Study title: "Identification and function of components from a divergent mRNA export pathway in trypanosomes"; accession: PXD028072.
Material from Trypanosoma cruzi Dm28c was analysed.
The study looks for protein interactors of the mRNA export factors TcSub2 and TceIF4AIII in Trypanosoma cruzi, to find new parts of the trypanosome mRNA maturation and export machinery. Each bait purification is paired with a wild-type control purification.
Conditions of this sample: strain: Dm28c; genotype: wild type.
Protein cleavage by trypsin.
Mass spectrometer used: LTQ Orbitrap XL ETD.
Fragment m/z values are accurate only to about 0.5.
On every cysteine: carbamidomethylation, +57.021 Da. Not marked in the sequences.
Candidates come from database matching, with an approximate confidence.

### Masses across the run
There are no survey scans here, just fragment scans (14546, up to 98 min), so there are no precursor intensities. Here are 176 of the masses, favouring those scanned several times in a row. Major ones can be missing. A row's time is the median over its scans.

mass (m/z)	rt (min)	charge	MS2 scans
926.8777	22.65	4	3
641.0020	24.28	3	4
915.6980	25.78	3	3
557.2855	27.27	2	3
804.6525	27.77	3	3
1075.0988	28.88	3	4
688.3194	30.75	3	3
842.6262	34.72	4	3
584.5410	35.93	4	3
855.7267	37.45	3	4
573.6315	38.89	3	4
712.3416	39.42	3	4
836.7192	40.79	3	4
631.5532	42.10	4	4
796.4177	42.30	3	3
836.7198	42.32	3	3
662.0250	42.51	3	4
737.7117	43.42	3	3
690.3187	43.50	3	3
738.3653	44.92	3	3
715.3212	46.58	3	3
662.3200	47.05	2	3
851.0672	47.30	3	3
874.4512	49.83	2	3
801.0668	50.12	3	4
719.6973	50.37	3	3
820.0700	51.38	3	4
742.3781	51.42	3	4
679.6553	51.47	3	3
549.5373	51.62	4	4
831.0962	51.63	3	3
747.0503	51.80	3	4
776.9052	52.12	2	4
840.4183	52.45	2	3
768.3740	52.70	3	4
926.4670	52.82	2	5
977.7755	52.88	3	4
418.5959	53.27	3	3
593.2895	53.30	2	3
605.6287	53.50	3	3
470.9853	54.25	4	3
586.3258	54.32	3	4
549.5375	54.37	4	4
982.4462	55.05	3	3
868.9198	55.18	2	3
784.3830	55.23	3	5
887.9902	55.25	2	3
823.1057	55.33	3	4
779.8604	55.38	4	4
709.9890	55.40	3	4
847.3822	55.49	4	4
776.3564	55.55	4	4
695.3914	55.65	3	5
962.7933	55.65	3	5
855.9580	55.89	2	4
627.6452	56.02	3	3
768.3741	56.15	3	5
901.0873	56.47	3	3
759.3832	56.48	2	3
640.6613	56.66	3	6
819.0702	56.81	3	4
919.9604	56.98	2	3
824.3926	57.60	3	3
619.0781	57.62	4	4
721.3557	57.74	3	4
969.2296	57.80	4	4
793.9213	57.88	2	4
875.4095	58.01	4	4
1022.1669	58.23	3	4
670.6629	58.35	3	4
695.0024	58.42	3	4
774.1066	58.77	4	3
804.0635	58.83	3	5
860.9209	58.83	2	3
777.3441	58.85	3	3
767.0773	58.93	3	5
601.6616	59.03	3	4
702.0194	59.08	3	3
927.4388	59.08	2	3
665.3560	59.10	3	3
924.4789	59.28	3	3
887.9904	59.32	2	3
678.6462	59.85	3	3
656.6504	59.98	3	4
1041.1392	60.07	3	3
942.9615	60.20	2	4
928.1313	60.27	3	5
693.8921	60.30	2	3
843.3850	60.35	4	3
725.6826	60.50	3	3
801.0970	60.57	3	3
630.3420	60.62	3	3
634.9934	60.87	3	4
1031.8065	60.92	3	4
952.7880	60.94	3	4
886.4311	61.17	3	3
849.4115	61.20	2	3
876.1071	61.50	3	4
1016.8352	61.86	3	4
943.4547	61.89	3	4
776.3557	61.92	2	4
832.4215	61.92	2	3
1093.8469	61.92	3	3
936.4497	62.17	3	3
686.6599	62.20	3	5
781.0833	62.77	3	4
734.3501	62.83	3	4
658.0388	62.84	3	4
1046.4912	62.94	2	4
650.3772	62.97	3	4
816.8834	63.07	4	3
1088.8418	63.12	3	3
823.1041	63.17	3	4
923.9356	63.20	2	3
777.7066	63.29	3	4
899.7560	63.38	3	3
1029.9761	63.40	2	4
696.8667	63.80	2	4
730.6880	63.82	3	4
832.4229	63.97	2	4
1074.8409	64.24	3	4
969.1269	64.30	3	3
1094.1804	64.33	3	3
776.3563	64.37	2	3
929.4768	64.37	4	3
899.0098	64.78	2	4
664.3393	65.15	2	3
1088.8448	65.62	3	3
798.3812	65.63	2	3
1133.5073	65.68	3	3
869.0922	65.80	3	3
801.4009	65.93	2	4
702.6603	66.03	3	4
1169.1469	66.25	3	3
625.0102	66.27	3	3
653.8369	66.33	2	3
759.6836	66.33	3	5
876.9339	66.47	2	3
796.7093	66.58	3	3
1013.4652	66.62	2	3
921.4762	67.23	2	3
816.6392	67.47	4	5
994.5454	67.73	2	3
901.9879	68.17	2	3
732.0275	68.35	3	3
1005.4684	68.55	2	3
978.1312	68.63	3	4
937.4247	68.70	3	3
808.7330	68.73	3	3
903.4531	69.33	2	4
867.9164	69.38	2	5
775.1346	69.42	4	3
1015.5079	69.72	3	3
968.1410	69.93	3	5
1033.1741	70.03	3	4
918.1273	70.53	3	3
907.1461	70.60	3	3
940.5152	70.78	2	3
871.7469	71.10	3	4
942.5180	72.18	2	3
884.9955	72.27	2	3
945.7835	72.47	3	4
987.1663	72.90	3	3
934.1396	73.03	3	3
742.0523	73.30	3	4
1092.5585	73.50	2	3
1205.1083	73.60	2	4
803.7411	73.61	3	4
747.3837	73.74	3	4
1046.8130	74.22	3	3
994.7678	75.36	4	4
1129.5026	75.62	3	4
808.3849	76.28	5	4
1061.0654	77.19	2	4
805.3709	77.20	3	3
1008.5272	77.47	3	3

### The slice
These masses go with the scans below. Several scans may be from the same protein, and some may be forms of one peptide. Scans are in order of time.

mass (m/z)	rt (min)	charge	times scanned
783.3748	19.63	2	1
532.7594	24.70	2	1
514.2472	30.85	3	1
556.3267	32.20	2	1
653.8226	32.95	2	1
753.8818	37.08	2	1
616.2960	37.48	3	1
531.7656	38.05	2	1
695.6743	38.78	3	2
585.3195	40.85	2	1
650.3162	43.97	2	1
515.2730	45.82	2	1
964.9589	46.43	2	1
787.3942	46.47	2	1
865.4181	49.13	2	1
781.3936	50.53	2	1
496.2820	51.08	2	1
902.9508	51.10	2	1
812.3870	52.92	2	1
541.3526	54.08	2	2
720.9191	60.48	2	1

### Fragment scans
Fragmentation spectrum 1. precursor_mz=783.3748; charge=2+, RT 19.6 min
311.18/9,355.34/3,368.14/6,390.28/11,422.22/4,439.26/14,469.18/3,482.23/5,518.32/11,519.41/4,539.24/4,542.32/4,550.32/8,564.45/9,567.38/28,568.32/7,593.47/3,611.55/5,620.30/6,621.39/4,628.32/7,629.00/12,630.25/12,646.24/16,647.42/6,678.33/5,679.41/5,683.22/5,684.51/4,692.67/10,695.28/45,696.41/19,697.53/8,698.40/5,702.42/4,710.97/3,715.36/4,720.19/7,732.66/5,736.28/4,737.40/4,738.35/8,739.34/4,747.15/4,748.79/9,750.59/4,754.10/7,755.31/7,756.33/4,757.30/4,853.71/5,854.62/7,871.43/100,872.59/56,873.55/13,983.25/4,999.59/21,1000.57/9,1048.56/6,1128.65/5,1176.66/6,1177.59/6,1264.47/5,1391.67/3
Marked peaks:
mz,ion
390.28,y3 +SQR
518.32,y4 +Q
646.24,y5 +Q
871.43,y7 +PQ
999.59,y8 +Q
564.45,y9++ +Q
692.67,y11++ +QQ
311.18,b3 +(pyro)-QAQ
439.26,b4 +Q
567.38,b5 +Q
695.28,b6 +Q
1048.56,b9 +PQQ
1176.66,b10 +Q
1391.67,b12 +SQ
422.22,b4-NH3
550.32,b5-NH3
678.33,b6-NH3
539.24,a5
519.41,y4 M+1
568.32,b5 M+1
647.42,y5 M+1
696.41,b6 M+1
872.59,y7 M+1
1000.57,y8 M+1
Matches:
  (pyro)-QAQQQQPQQQSQR, 99%
Protein: RNA-binding protein (TCDM_03380, V5BNY3)

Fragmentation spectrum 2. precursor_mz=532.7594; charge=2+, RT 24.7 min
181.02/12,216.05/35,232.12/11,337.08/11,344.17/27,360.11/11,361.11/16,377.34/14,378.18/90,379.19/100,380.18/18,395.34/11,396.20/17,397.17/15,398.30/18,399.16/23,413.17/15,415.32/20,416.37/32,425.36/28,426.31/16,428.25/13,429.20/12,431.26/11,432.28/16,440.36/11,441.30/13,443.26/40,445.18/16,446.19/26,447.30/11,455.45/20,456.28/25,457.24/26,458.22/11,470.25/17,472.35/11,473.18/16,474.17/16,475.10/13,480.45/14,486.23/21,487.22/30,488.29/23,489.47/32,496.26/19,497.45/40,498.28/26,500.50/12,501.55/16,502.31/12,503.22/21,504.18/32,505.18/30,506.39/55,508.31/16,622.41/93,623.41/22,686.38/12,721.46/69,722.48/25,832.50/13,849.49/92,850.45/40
Marked peaks:
mz,ion
232.12,y2 +GR
379.19,y3 +F
508.31,y4 +E
622.41,y5 +N
721.46,y6 +V
849.49,y7 +Q
489.47,y8++ +Q
216.05,b2 +SQ
344.17,b3 +Q
443.26,b4 +V
686.38,b6 +NE
425.36,y7++ or b4-H2O
380.18,y3 M+1
623.41,y5 M+1
722.48,y6 M+1
850.45,y7 M+1
Matches:
  SQQVNEFGR, 99%
Protein: RNA-binding protein (TCDM_03380, V5BNY3)

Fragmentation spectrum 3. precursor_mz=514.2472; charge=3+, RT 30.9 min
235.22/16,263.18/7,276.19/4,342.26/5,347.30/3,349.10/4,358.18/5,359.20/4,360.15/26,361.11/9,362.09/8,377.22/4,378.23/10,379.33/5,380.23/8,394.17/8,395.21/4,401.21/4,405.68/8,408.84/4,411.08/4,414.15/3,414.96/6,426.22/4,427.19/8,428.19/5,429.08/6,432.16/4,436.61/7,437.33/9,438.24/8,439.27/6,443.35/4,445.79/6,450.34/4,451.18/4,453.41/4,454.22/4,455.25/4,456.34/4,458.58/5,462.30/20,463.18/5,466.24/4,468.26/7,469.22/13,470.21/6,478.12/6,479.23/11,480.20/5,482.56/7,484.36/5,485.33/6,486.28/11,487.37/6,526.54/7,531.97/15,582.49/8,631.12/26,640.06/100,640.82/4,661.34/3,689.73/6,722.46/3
Marked peaks:
mz,ion
276.19,y2 +TR
347.30,y3 +A
462.30,y4 +D
722.46,y6 +PY
531.97,y9++ +PKD
640.06,y11++ +DT
263.18,b2 +YV
378.23,b3 +D
479.23,b4 +T
360.15,b3-H2O
235.22,a2
361.11,b3-H2O M+1
463.18,y4 M+1
480.20,b4 M+1
Matches:
  YVDTPKDPYDATR, 99%
Protein: Delta-9 desaturase (9des, G8FL60)

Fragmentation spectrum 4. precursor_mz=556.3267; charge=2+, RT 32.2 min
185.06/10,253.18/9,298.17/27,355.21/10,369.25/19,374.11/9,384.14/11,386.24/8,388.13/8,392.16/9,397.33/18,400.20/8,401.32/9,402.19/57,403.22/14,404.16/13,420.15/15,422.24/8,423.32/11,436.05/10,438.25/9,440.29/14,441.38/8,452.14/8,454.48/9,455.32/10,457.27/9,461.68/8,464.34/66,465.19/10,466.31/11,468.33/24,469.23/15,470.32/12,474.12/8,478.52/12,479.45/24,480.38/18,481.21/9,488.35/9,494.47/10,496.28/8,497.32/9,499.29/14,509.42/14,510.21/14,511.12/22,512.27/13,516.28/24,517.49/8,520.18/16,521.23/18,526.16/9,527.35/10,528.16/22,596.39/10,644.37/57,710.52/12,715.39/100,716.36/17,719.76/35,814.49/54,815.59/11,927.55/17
Marked peaks:
mz,ion
402.19,y4
516.28,y5 +N
644.37,y6 +Q
715.39,y7 +A
814.49,y8 +V
927.55,y9 +I
464.34,y9++
185.06,b2 +LA
298.17,b3 +I
397.33,b4 +V
468.33,b5 +A
596.39,b6 +Q
710.52,b7 +N
499.29,y5-NH3
369.25,a4
403.22,y4 M+1
716.36,y7 M+1
815.59,y8 M+1
Matches:
  LAIVAQNPGTK, 99%
Protein: C2 domain-containing protein (TCDM_11424, V5B4V3)

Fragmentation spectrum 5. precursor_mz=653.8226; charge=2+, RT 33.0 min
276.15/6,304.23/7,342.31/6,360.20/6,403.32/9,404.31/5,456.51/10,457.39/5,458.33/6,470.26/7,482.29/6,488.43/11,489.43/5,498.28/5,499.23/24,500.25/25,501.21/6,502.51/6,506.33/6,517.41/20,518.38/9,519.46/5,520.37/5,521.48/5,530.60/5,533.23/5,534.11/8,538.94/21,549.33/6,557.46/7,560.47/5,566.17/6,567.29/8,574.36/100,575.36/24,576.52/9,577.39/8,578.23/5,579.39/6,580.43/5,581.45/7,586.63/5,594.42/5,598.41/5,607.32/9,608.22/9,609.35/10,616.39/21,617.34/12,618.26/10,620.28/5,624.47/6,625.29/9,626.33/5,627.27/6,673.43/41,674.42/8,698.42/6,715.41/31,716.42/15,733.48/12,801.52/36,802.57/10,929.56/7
Marked peaks:
mz,ion
304.23,y2 +ER
403.32,y3 +V
517.41,y4 +N
574.36,y5 +G
673.43,y6 +V
801.52,y7 +Q
929.56,y8 +Q
538.94,y9++ +F
506.33,b4
733.48,b6 +QV
500.25,y4-NH3
456.51,y8-H2O++
360.20,b3-H2O
488.43,b4-H2O
616.39,b5-H2O
715.41,b6-H2O
501.21,y4-NH3 M+1
518.38,y4 M+1
575.36,y5 M+1
674.42,y6 M+1
802.57,y7 M+1
Matches:
  ETFQQVGNVER, 99%
Protein: RNA-binding protein (TCDM_03380, V5BNY3)

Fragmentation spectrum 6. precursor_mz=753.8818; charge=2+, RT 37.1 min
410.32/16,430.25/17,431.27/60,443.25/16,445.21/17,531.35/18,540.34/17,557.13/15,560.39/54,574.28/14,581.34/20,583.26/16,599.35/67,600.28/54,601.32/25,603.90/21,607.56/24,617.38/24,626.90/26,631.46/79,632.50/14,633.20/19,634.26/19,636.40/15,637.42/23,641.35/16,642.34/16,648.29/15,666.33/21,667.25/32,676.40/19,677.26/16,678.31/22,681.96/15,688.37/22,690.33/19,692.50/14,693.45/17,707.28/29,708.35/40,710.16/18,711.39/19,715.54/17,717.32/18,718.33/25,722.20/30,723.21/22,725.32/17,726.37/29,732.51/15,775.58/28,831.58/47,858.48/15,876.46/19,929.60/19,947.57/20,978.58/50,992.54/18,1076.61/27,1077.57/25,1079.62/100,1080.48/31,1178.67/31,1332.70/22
Marked peaks:
mz,ion
431.27,y4
560.39,y5 +E
631.46,y6 +A
732.51,y7 +T
831.58,y8 +V
978.58,y9 +M(ox)
1079.62,y10 +T
540.34,y10++
1178.67,y11 +V
681.96,y13++ +AL
676.40,b7
775.58,b8 +V
876.46,b9 +T
947.57,b10 +A
1076.61,b11 +E
1332.70,b14 +GAQ
410.32,b5-H2O
858.48,b9-H2O
929.60,b10-H2O
632.50,y6 M+1
1080.48,y10 M+1
Matches:
  GSALVTM(ox)VTAEGAQR, 99%
Protein: RNA-binding protein (TCDM_03380, V5BNY3)

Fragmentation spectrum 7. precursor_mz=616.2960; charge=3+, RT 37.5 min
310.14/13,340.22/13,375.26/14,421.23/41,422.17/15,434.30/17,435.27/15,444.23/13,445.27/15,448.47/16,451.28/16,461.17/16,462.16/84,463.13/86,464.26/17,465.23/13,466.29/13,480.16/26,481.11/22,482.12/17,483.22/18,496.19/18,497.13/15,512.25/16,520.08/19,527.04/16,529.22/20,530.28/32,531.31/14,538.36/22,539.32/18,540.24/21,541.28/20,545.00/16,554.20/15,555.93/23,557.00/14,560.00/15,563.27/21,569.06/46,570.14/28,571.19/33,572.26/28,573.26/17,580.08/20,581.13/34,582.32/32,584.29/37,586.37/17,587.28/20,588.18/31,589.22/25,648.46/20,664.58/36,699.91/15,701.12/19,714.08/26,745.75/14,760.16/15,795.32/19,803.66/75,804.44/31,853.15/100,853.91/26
Marked peaks:
mz,ion
421.23,y3 +FVR
648.46,y5 +QV
795.32,y6 +M(ox)
803.66,y13++
853.15,y14++ +V
569.06,y14+++
527.04,b10++
664.58,b12++ +M(ox)Q
714.08,b13++ +V
422.17,y3 M+1
Matches:
  AAVDEDHNVTM(ox)QVFVR, 99%
Protein: Putative retrotransposon hot spot (RHS) protein (C4B63_8g572, A0A2V2VT90)

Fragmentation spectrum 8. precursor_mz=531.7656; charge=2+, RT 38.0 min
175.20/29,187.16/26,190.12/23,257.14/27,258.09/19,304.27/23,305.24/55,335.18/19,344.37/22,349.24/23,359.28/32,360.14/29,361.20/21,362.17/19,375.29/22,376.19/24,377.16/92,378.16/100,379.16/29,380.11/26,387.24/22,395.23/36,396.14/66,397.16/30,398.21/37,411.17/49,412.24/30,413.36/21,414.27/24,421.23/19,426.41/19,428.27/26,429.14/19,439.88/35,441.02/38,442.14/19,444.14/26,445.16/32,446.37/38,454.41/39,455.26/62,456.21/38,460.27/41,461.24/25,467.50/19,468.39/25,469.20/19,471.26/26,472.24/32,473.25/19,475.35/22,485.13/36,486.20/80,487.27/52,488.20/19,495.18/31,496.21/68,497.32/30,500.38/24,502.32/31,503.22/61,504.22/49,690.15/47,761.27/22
Marked peaks:
mz,ion
175.20,y1 +R
460.27,y4 +AVD
761.27,y7 +DSV
475.35,y9++ +GM
Matches:
  IGMDSVAVDR, 90%
Protein: C2 domain-containing protein (TCDM_11424, V5B4V3)

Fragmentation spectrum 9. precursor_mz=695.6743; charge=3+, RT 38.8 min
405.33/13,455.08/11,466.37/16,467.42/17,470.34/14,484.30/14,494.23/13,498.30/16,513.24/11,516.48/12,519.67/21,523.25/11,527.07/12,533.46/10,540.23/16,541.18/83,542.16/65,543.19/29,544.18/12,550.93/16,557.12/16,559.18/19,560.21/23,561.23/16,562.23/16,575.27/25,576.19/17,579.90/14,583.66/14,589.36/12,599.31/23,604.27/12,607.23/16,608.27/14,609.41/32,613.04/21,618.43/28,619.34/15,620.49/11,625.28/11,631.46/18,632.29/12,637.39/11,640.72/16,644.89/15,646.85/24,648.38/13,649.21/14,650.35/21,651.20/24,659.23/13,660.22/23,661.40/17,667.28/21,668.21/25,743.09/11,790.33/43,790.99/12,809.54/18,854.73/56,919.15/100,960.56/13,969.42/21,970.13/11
Marked peaks:
mz,ion
790.33,y6
589.36,y9++ +EEE
599.31,b5
809.54,b7 +PI
405.33,b7++
648.38,b11++
854.73,b14++ +QRQ
969.42,b16++ +ET
919.15,b15++ or y7
Matches:
  REEALPIVEEEQRQETE, 95%
Protein: Putative retrotransposon hot spot (RHS) protein (C4B63_8g572, A0A2V2VT90)

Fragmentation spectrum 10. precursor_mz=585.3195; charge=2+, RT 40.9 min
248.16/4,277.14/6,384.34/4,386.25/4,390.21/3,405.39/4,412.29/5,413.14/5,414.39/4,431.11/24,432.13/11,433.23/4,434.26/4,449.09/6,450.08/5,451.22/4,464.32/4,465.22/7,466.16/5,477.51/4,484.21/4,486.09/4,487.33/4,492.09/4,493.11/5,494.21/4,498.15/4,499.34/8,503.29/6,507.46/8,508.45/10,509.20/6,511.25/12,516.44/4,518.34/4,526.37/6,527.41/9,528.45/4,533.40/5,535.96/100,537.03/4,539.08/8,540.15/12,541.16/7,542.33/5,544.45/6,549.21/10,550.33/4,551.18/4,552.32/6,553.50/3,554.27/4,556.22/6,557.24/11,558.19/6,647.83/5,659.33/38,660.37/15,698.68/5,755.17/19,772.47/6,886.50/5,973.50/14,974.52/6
Marked peaks:
mz,ion
248.16,y2 +TK
659.33,y5 +PQW
772.47,y6 +L
886.50,y7 +N
973.50,y8 +S
535.96,y9++ +P
511.25,b5
660.37,y5 M+1
974.52,y8 M+1
Matches:
  VPSNLPQWTK, 99%
Protein: Delta-9 desaturase (9des, G8FL60)

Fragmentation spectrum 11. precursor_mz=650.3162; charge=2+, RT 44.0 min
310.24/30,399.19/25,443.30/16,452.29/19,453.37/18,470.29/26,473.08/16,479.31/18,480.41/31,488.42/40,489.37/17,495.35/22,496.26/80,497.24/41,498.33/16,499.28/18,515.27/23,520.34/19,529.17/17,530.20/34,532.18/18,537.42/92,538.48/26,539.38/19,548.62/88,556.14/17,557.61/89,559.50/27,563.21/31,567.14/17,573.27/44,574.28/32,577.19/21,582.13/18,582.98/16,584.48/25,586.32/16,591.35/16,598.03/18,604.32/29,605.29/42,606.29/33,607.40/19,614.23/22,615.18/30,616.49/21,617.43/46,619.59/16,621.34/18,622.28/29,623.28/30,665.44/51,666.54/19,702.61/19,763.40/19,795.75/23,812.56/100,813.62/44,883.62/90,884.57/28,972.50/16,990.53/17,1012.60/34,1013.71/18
Marked peaks:
mz,ion
310.24,y2 +YK
480.41,y4 +GI
537.42,y5 +G
665.44,y6 +Q
812.56,y7 +F
883.62,y8 +A
1012.60,y9 +E
557.61,y10++ +T
488.42,b5
763.40,b7 +FQ
990.53,b10 +GGI
520.34,y5-NH3
399.19,b4-H2O
470.29,b5-H2O
972.50,b10-H2O
489.37,b5 M+1
538.48,y5 M+1
666.54,y6 M+1
813.62,y7 M+1
884.57,y8 M+1
1013.71,y9 M+1
Matches:
  DATEAFQGGIYK, 99%
Protein: Delta-9 desaturase (9des, G8FL60)

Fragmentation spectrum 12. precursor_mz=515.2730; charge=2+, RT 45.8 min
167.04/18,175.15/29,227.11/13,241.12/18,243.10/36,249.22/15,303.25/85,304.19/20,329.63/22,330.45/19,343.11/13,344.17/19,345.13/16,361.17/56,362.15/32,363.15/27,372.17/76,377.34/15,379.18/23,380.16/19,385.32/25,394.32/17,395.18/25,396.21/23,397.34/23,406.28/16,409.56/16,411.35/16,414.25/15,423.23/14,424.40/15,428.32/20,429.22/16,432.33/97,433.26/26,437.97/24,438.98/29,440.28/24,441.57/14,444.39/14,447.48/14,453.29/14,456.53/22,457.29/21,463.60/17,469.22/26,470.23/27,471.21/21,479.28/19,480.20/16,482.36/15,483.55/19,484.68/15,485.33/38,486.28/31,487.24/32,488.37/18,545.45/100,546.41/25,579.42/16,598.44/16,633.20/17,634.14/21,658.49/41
Marked peaks:
mz,ion
175.15,y1 +R
303.25,y2 +K
432.33,y3 +E
545.45,y4 +L
658.49,y5 +L
243.10,b2 +(pyro)-QM
372.17,b3 +E
485.33,b4 +L
598.44,b5 +L
414.25,y3-H2O
344.17,a3
433.26,y3 M+1
546.41,y4 M+1
Matches:
  (pyro)-QMELLEKR, 99%
Protein: Delta-9 desaturase (9des, G8FL60)

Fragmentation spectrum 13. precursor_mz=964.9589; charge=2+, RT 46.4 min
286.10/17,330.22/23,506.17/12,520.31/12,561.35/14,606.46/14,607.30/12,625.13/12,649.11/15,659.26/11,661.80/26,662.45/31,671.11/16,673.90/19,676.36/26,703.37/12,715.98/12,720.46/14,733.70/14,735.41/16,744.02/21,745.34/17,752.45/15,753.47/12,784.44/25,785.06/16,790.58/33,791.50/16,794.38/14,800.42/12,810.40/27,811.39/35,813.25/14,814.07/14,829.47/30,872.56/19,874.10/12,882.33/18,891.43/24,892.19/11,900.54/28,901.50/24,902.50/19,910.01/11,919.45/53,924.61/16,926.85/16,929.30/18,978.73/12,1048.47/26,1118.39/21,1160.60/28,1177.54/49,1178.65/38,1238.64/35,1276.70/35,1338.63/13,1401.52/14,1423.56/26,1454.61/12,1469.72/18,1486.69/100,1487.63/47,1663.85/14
Marked peaks:
mz,ion
506.17,y4
662.45,y5 +R
790.58,y6 +Q
919.45,y7 +E
1048.47,y8 +E
1177.54,y9 +E
1276.70,y10 +V
1486.69,y12 +PI
744.02,y12++
800.42,y13++ +L
900.54,y15++ +EA
330.22,b3 +EEA
752.45,b7
1423.56,b12
1160.60,y9-NH3
1469.72,y12-NH3
1663.85,b14-NH3
891.43,b15++ or y15-H2O++
791.50,y6 M+1
1178.65,y9 M+1
1487.63,y12 M+1
Matches:
  EEALPIVEEEQRQETE, 99%
Protein: Putative retrotransposon hot spot (RHS) protein (C4B63_8g572, A0A2V2VT90)

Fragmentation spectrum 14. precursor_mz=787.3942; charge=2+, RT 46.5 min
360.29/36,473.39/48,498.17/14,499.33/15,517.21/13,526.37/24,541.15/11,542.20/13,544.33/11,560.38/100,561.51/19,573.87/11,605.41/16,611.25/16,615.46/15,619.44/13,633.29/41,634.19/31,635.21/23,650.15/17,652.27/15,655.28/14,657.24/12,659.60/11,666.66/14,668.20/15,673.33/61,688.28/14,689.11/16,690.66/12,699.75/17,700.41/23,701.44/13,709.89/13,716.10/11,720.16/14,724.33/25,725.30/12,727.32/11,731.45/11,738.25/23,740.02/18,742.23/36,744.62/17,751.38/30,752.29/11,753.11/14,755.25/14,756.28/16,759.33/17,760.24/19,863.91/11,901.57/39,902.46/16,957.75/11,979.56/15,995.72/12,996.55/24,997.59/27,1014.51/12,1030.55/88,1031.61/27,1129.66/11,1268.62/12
Marked peaks:
mz,ion
360.29,y3 +ANR
473.39,y4 +L
560.38,y5 +S
901.57,y8 +NNL
1030.55,y9 +E
1129.66,y10 +V
544.33,b5
673.33,b6 +E
1014.51,b9 +NNL
526.37,b5-H2O
655.28,b6-H2O
996.55,b9-H2O
997.59,b9-NH3
1268.62,b12-NH3
561.51,y5 M+1
902.46,y8 M+1
1031.61,y9 M+1
Matches:
  ELSDVENNLSLANR, 99%
Protein: C2 domain-containing protein (TCDM_11424, V5B4V3)

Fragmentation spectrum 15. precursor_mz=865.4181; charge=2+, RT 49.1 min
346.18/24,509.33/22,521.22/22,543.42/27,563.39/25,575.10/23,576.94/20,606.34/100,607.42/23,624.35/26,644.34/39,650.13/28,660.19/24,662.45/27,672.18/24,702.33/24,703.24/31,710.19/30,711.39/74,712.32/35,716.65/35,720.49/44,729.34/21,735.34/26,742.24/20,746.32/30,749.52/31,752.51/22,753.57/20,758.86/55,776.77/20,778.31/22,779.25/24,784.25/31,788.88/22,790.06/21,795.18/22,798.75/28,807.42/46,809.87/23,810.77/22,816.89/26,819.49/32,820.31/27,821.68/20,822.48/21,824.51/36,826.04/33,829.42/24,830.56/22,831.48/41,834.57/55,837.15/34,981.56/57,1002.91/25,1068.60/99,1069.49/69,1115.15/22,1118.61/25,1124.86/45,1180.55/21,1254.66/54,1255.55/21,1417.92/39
Marked peaks:
mz,ion
346.18,y3 +GNR
509.33,y4 +Y
606.34,y5 +P
720.49,y6 +N
834.57,y7 +N
981.56,y8 +F
1068.60,y9 +S
1254.66,y11 +SV
1417.92,y12 +Y
758.86,y13++ +V
563.39,b5
662.45,b6 +V
749.52,b7 +S
607.42,y5 M+1
1069.49,y9 M+1
1255.55,y11 M+1
Matches:
  NVVYSVSFNNPYGNR, 99%
Protein: Dynein assembly factor with WD repeat domains 1 (TCDM_03263, V5BP59)

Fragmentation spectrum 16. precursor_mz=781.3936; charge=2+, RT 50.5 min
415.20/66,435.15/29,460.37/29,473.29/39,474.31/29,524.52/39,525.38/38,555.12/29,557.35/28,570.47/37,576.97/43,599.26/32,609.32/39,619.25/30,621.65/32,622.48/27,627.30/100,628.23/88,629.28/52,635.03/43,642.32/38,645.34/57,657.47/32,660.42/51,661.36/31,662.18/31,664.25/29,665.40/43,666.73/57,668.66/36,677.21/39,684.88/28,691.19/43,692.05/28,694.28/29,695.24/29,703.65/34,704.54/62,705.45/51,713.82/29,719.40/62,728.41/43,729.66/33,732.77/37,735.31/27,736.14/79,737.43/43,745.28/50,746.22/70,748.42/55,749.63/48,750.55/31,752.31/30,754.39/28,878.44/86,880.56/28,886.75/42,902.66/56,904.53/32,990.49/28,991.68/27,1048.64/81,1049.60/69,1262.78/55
Marked peaks:
mz,ion
460.37,y4
719.40,y6 +CV
904.53,y8 +GQ
1048.64,y10 +GS
1262.78,y12 +DV
415.20,b3 +LWD
Matches:
  LWDVGSGQCVATLR, 90%
Protein: Dynein assembly factor with WD repeat domains 1 (TCDM_03263, V5BP59)

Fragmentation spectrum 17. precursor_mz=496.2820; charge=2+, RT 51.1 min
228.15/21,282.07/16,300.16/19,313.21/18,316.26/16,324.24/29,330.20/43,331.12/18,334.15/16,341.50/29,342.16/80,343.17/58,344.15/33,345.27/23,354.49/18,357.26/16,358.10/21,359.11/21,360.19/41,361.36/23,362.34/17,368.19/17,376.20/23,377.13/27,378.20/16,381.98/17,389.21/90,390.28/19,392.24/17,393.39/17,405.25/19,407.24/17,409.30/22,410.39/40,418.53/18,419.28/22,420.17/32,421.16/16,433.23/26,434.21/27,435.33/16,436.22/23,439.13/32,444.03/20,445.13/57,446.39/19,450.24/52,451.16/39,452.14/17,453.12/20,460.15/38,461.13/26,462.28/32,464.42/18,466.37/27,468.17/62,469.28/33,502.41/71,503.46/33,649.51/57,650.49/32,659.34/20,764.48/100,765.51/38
Marked peaks:
mz,ion
389.21,y3 +TLR
502.41,y4 +L
649.51,y5 +F
764.48,y6 +D
228.15,b2 +LN
390.28,y3 M+1
765.51,y6 M+1
Matches:
  LNDFLTLR, 95%
Protein: Putative retrotransposon hot spot (RHS) protein (C4B63_8g572, A0A2V2VT90)

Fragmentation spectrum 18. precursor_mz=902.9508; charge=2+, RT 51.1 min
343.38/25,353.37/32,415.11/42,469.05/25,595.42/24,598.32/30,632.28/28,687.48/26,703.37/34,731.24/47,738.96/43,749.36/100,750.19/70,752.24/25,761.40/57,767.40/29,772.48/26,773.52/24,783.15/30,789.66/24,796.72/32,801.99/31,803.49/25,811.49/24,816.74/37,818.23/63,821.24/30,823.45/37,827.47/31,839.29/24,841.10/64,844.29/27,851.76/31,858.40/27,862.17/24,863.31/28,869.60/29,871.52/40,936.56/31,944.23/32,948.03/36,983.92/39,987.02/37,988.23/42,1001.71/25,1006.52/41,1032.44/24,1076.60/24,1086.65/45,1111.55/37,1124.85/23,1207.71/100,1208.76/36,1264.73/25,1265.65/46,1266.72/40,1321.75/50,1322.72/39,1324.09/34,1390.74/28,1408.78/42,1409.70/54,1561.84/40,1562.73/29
Marked peaks:
mz,ion
823.45,y7
936.56,y8 +I
1207.71,y11 +PSS
1264.73,y12 +G
1321.75,y13 +G
1408.78,y14 +S
761.40,y15++ +I
818.23,y16++ +I
869.60,b10
1561.84,b16
595.42,y11-H2O++
1390.74,y14-H2O
1208.76,y11 M+1
1322.72,y13 M+1
1562.73,b16 M+1
Matches:
  GIIISGGPSSIYDDDAPK, 99%
Protein: GMP synthase (glutamine-hydrolyzing) (TCDM_06857, V5DBV2)

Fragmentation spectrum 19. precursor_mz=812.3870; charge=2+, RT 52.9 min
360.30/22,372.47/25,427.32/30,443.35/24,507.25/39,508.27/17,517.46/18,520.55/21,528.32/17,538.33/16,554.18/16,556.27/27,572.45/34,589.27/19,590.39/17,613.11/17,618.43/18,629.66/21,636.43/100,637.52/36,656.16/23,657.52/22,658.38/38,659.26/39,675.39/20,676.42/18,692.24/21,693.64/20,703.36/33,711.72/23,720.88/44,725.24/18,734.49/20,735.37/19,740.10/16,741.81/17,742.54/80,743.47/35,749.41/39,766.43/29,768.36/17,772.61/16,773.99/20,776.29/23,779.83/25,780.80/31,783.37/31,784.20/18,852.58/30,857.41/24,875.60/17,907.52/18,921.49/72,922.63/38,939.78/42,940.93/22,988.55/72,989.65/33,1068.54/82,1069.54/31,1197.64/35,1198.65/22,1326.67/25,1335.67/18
Marked peaks:
mz,ion
360.30,y3 +ANR
507.25,y4 +M(ox)
636.43,y5 +E
749.41,y6 +I
921.49,y8 +DG
1068.54,y9 +F
1197.64,y10 +E
1326.67,y11 +E
427.32,b4
556.27,b5 +E
703.36,b6 +F
875.60,b8 +DG
988.55,b9 +I
1335.67,b12 +EM(ox)A
538.33,b5-H2O
857.41,b8-H2O
528.32,a5
675.39,a6
508.27,y4 M+1
637.52,y5 M+1
922.63,y8 M+1
989.65,b9 M+1
1069.54,y9 M+1
1198.65,y10 M+1
Matches:
  LAIEEFDGIEM(ox)ANR, 99%
Protein: RNA-binding protein (TCDM_03380, V5BNY3)

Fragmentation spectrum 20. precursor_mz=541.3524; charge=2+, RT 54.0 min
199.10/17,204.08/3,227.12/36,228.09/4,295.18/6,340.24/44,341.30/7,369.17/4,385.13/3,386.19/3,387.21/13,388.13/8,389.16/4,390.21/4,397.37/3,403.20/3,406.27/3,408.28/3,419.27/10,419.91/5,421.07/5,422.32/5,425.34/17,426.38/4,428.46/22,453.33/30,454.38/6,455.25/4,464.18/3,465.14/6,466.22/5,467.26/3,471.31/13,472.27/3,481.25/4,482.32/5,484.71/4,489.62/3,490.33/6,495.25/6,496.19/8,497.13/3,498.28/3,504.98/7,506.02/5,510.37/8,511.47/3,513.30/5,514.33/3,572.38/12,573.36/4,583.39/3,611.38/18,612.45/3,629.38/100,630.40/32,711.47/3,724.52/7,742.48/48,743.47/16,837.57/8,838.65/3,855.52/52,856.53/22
Marked peaks:
mz,ion
204.08,y2 +GK
471.31,y5 +PGI
572.38,y6 +T
629.38,y7 +G
742.48,y8 +I
855.52,y9 +L
428.46,y9++
227.12,b2 +LL
340.24,b3 +L
453.33,b4 +I
510.37,b5 +G
611.38,b6 +T
724.52,y8-H2O
837.57,y9-H2O
419.27,y9-H2O++
199.10,a2
425.34,a4
583.39,a6
454.38,b4 M+1
472.27,y5 M+1
511.47,b5 M+1
573.36,y6 M+1
612.45,b6 M+1
630.40,y7 M+1
743.47,y8 M+1
838.65,y9-H2O M+1
856.53,y9 M+1
Matches:
  LLLIGTPGIGK, 99%
Protein: Putative retrotransposon hot spot (RHS) protein (C4B63_8g572, A0A2V2VT90)

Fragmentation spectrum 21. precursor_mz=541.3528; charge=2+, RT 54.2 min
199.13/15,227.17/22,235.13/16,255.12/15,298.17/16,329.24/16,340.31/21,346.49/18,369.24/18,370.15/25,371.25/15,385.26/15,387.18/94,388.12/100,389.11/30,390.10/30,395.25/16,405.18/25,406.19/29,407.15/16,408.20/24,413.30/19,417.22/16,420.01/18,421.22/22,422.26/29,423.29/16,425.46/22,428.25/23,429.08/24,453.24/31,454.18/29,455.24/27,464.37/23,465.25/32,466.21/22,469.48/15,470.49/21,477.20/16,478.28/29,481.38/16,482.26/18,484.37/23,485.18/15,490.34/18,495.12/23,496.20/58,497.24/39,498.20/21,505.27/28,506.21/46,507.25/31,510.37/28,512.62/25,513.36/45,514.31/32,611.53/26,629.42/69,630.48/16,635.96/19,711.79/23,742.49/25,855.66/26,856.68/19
The same precursor as scan 20 and at about the same time. Recurring here: scan 20's b2, b3, b4, b5, b6, y7, y8 and y9.
Marked peaks:
mz,ion
629.42,y7
742.49,y8 +I
855.66,y9 +L
227.17,b2 +LL
340.31,b3 +L
453.24,b4 +I
510.37,b5 +G
611.53,b6 +T
199.13,a2
425.46,a4
630.48,y7 M+1
Matches:
  LLLIGTPGIGK, 98%
Protein: Putative retrotransposon hot spot (RHS) protein (C4B63_8g572, A0A2V2VT90)

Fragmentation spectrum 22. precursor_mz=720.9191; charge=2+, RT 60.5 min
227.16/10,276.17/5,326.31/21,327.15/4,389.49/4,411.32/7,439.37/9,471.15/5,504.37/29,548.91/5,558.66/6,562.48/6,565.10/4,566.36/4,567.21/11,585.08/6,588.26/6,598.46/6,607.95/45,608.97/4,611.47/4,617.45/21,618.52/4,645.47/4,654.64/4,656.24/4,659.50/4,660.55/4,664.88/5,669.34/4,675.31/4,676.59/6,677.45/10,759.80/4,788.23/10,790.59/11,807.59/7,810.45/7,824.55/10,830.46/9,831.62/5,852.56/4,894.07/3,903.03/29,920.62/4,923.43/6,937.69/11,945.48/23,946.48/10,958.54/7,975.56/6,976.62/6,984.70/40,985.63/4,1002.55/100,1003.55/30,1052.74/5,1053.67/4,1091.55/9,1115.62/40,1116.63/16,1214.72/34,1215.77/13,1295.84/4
Marked peaks:
mz,ion
276.17,y2 +EK
504.37,y4 +DL
617.45,y5 +I
830.46,y7 +NV
945.48,y8 +D
1002.55,y9 +G
1115.62,y10 +I
1214.72,y11 +V
607.95,y11++
227.16,b2 +LI
326.31,b3 +V
439.37,b4 +I
611.47,b6 +GD
824.55,b8 +NV
937.69,b9 +I
1052.74,b10 +D
807.59,b8-NH3
920.62,b9-NH3
411.32,a4
618.52,y5 M+1
831.62,y7 M+1
946.48,y8 M+1
1003.55,y9 M+1
1053.67,b10 M+1
1116.63,y10 M+1
1215.77,y11 M+1
Matches:
  LIVIGDNVIDLEK, 99%
Protein: Delta-9 desaturase (9des, G8FL60)

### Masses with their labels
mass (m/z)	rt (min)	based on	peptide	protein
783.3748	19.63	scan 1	(pyro)-QAQQQQPQQQSQR	RNA-binding protein (V5BNY3)
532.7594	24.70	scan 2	SQQVNEFGR	RNA-binding protein (V5BNY3)
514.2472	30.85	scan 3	YVDTPKDPYDATR	9des
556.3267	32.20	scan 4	LAIVAQNPGTK	C2 domain-containing protein (V5B4V3)
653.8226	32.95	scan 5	ETFQQVGNVER	RNA-binding protein (V5BNY3)
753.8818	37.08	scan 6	GSALVTM(ox)VTAEGAQR	RNA-binding protein (V5BNY3)
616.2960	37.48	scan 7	AAVDEDHNVTM(ox)QVFVR	Putative retrotransposon hot spot (RHS) protein (A0A2V2VT90)
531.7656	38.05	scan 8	IGMDSVAVDR	C2 domain-containing protein (V5B4V3)
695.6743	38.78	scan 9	REEALPIVEEEQRQETE	Putative retrotransposon hot spot (RHS) protein (A0A2V2VT90)
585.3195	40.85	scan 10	VPSNLPQWTK	9des
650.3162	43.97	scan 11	DATEAFQGGIYK	9des
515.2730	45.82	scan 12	(pyro)-QMELLEKR	9des
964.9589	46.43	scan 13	EEALPIVEEEQRQETE	Putative retrotransposon hot spot (RHS) protein (A0A2V2VT90)
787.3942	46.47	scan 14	ELSDVENNLSLANR	C2 domain-containing protein (V5B4V3)
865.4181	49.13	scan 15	NVVYSVSFNNPYGNR	Dynein assembly factor with WD repeat domains 1 (V5BP59)
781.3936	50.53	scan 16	LWDVGSGQCVATLR	Dynein assembly factor with WD repeat domains 1 (V5BP59)
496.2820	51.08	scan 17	LNDFLTLR	Putative retrotransposon hot spot (RHS) protein (A0A2V2VT90)
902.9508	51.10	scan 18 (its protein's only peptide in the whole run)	GIIISGGPSSIYDDDAPK	GMP synthase (glutamine-hydrolyzing) (V5DBV2) (rests on one peptide)
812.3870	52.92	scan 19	LAIEEFDGIEM(ox)ANR	RNA-binding protein (V5BNY3)
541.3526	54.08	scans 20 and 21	LLLIGTPGIGK	Putative retrotransposon hot spot (RHS) protein (A0A2V2VT90)
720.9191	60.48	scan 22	LIVIGDNVIDLEK	9des

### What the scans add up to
- Scans 1, 2, 5, 6 and 19: 5 peptides of RNA-binding protein (TCDM_03380, V5BNY3). These scans cover residues 67-81, 121-133, 188-196, 214-224 and 251-264 of its 276 residues.
- Scans 3, 10, 11, 12 and 22: 5 peptides of Delta-9 desaturase (9des, G8FL60). These scans cover residues 19-28, 126-138, 321-328, 355-367 and 402-413 of its 433 residues.
- Scans 4, 8 and 14: 3 peptides of C2 domain-containing protein (TCDM_11424, V5B4V3). These scans cover residues 55-68, 510-519 and 862-872 of its 934 residues.
- Scans 7, 9, 13, 17, 20 and 21: 5 peptides of Putative retrotransposon hot spot (RHS) protein (C4B63_8g572, A0A2V2VT90). These scans cover residues 77-92, 206-213, 444-454 and 903-919 of its 919 residues.
- Scans 15 and 16: 2 peptides of Dynein assembly factor with WD repeat domains 1 (TCDM_03263, V5BP59). These scans cover residues 138-152 and 290-303 of its 419 residues.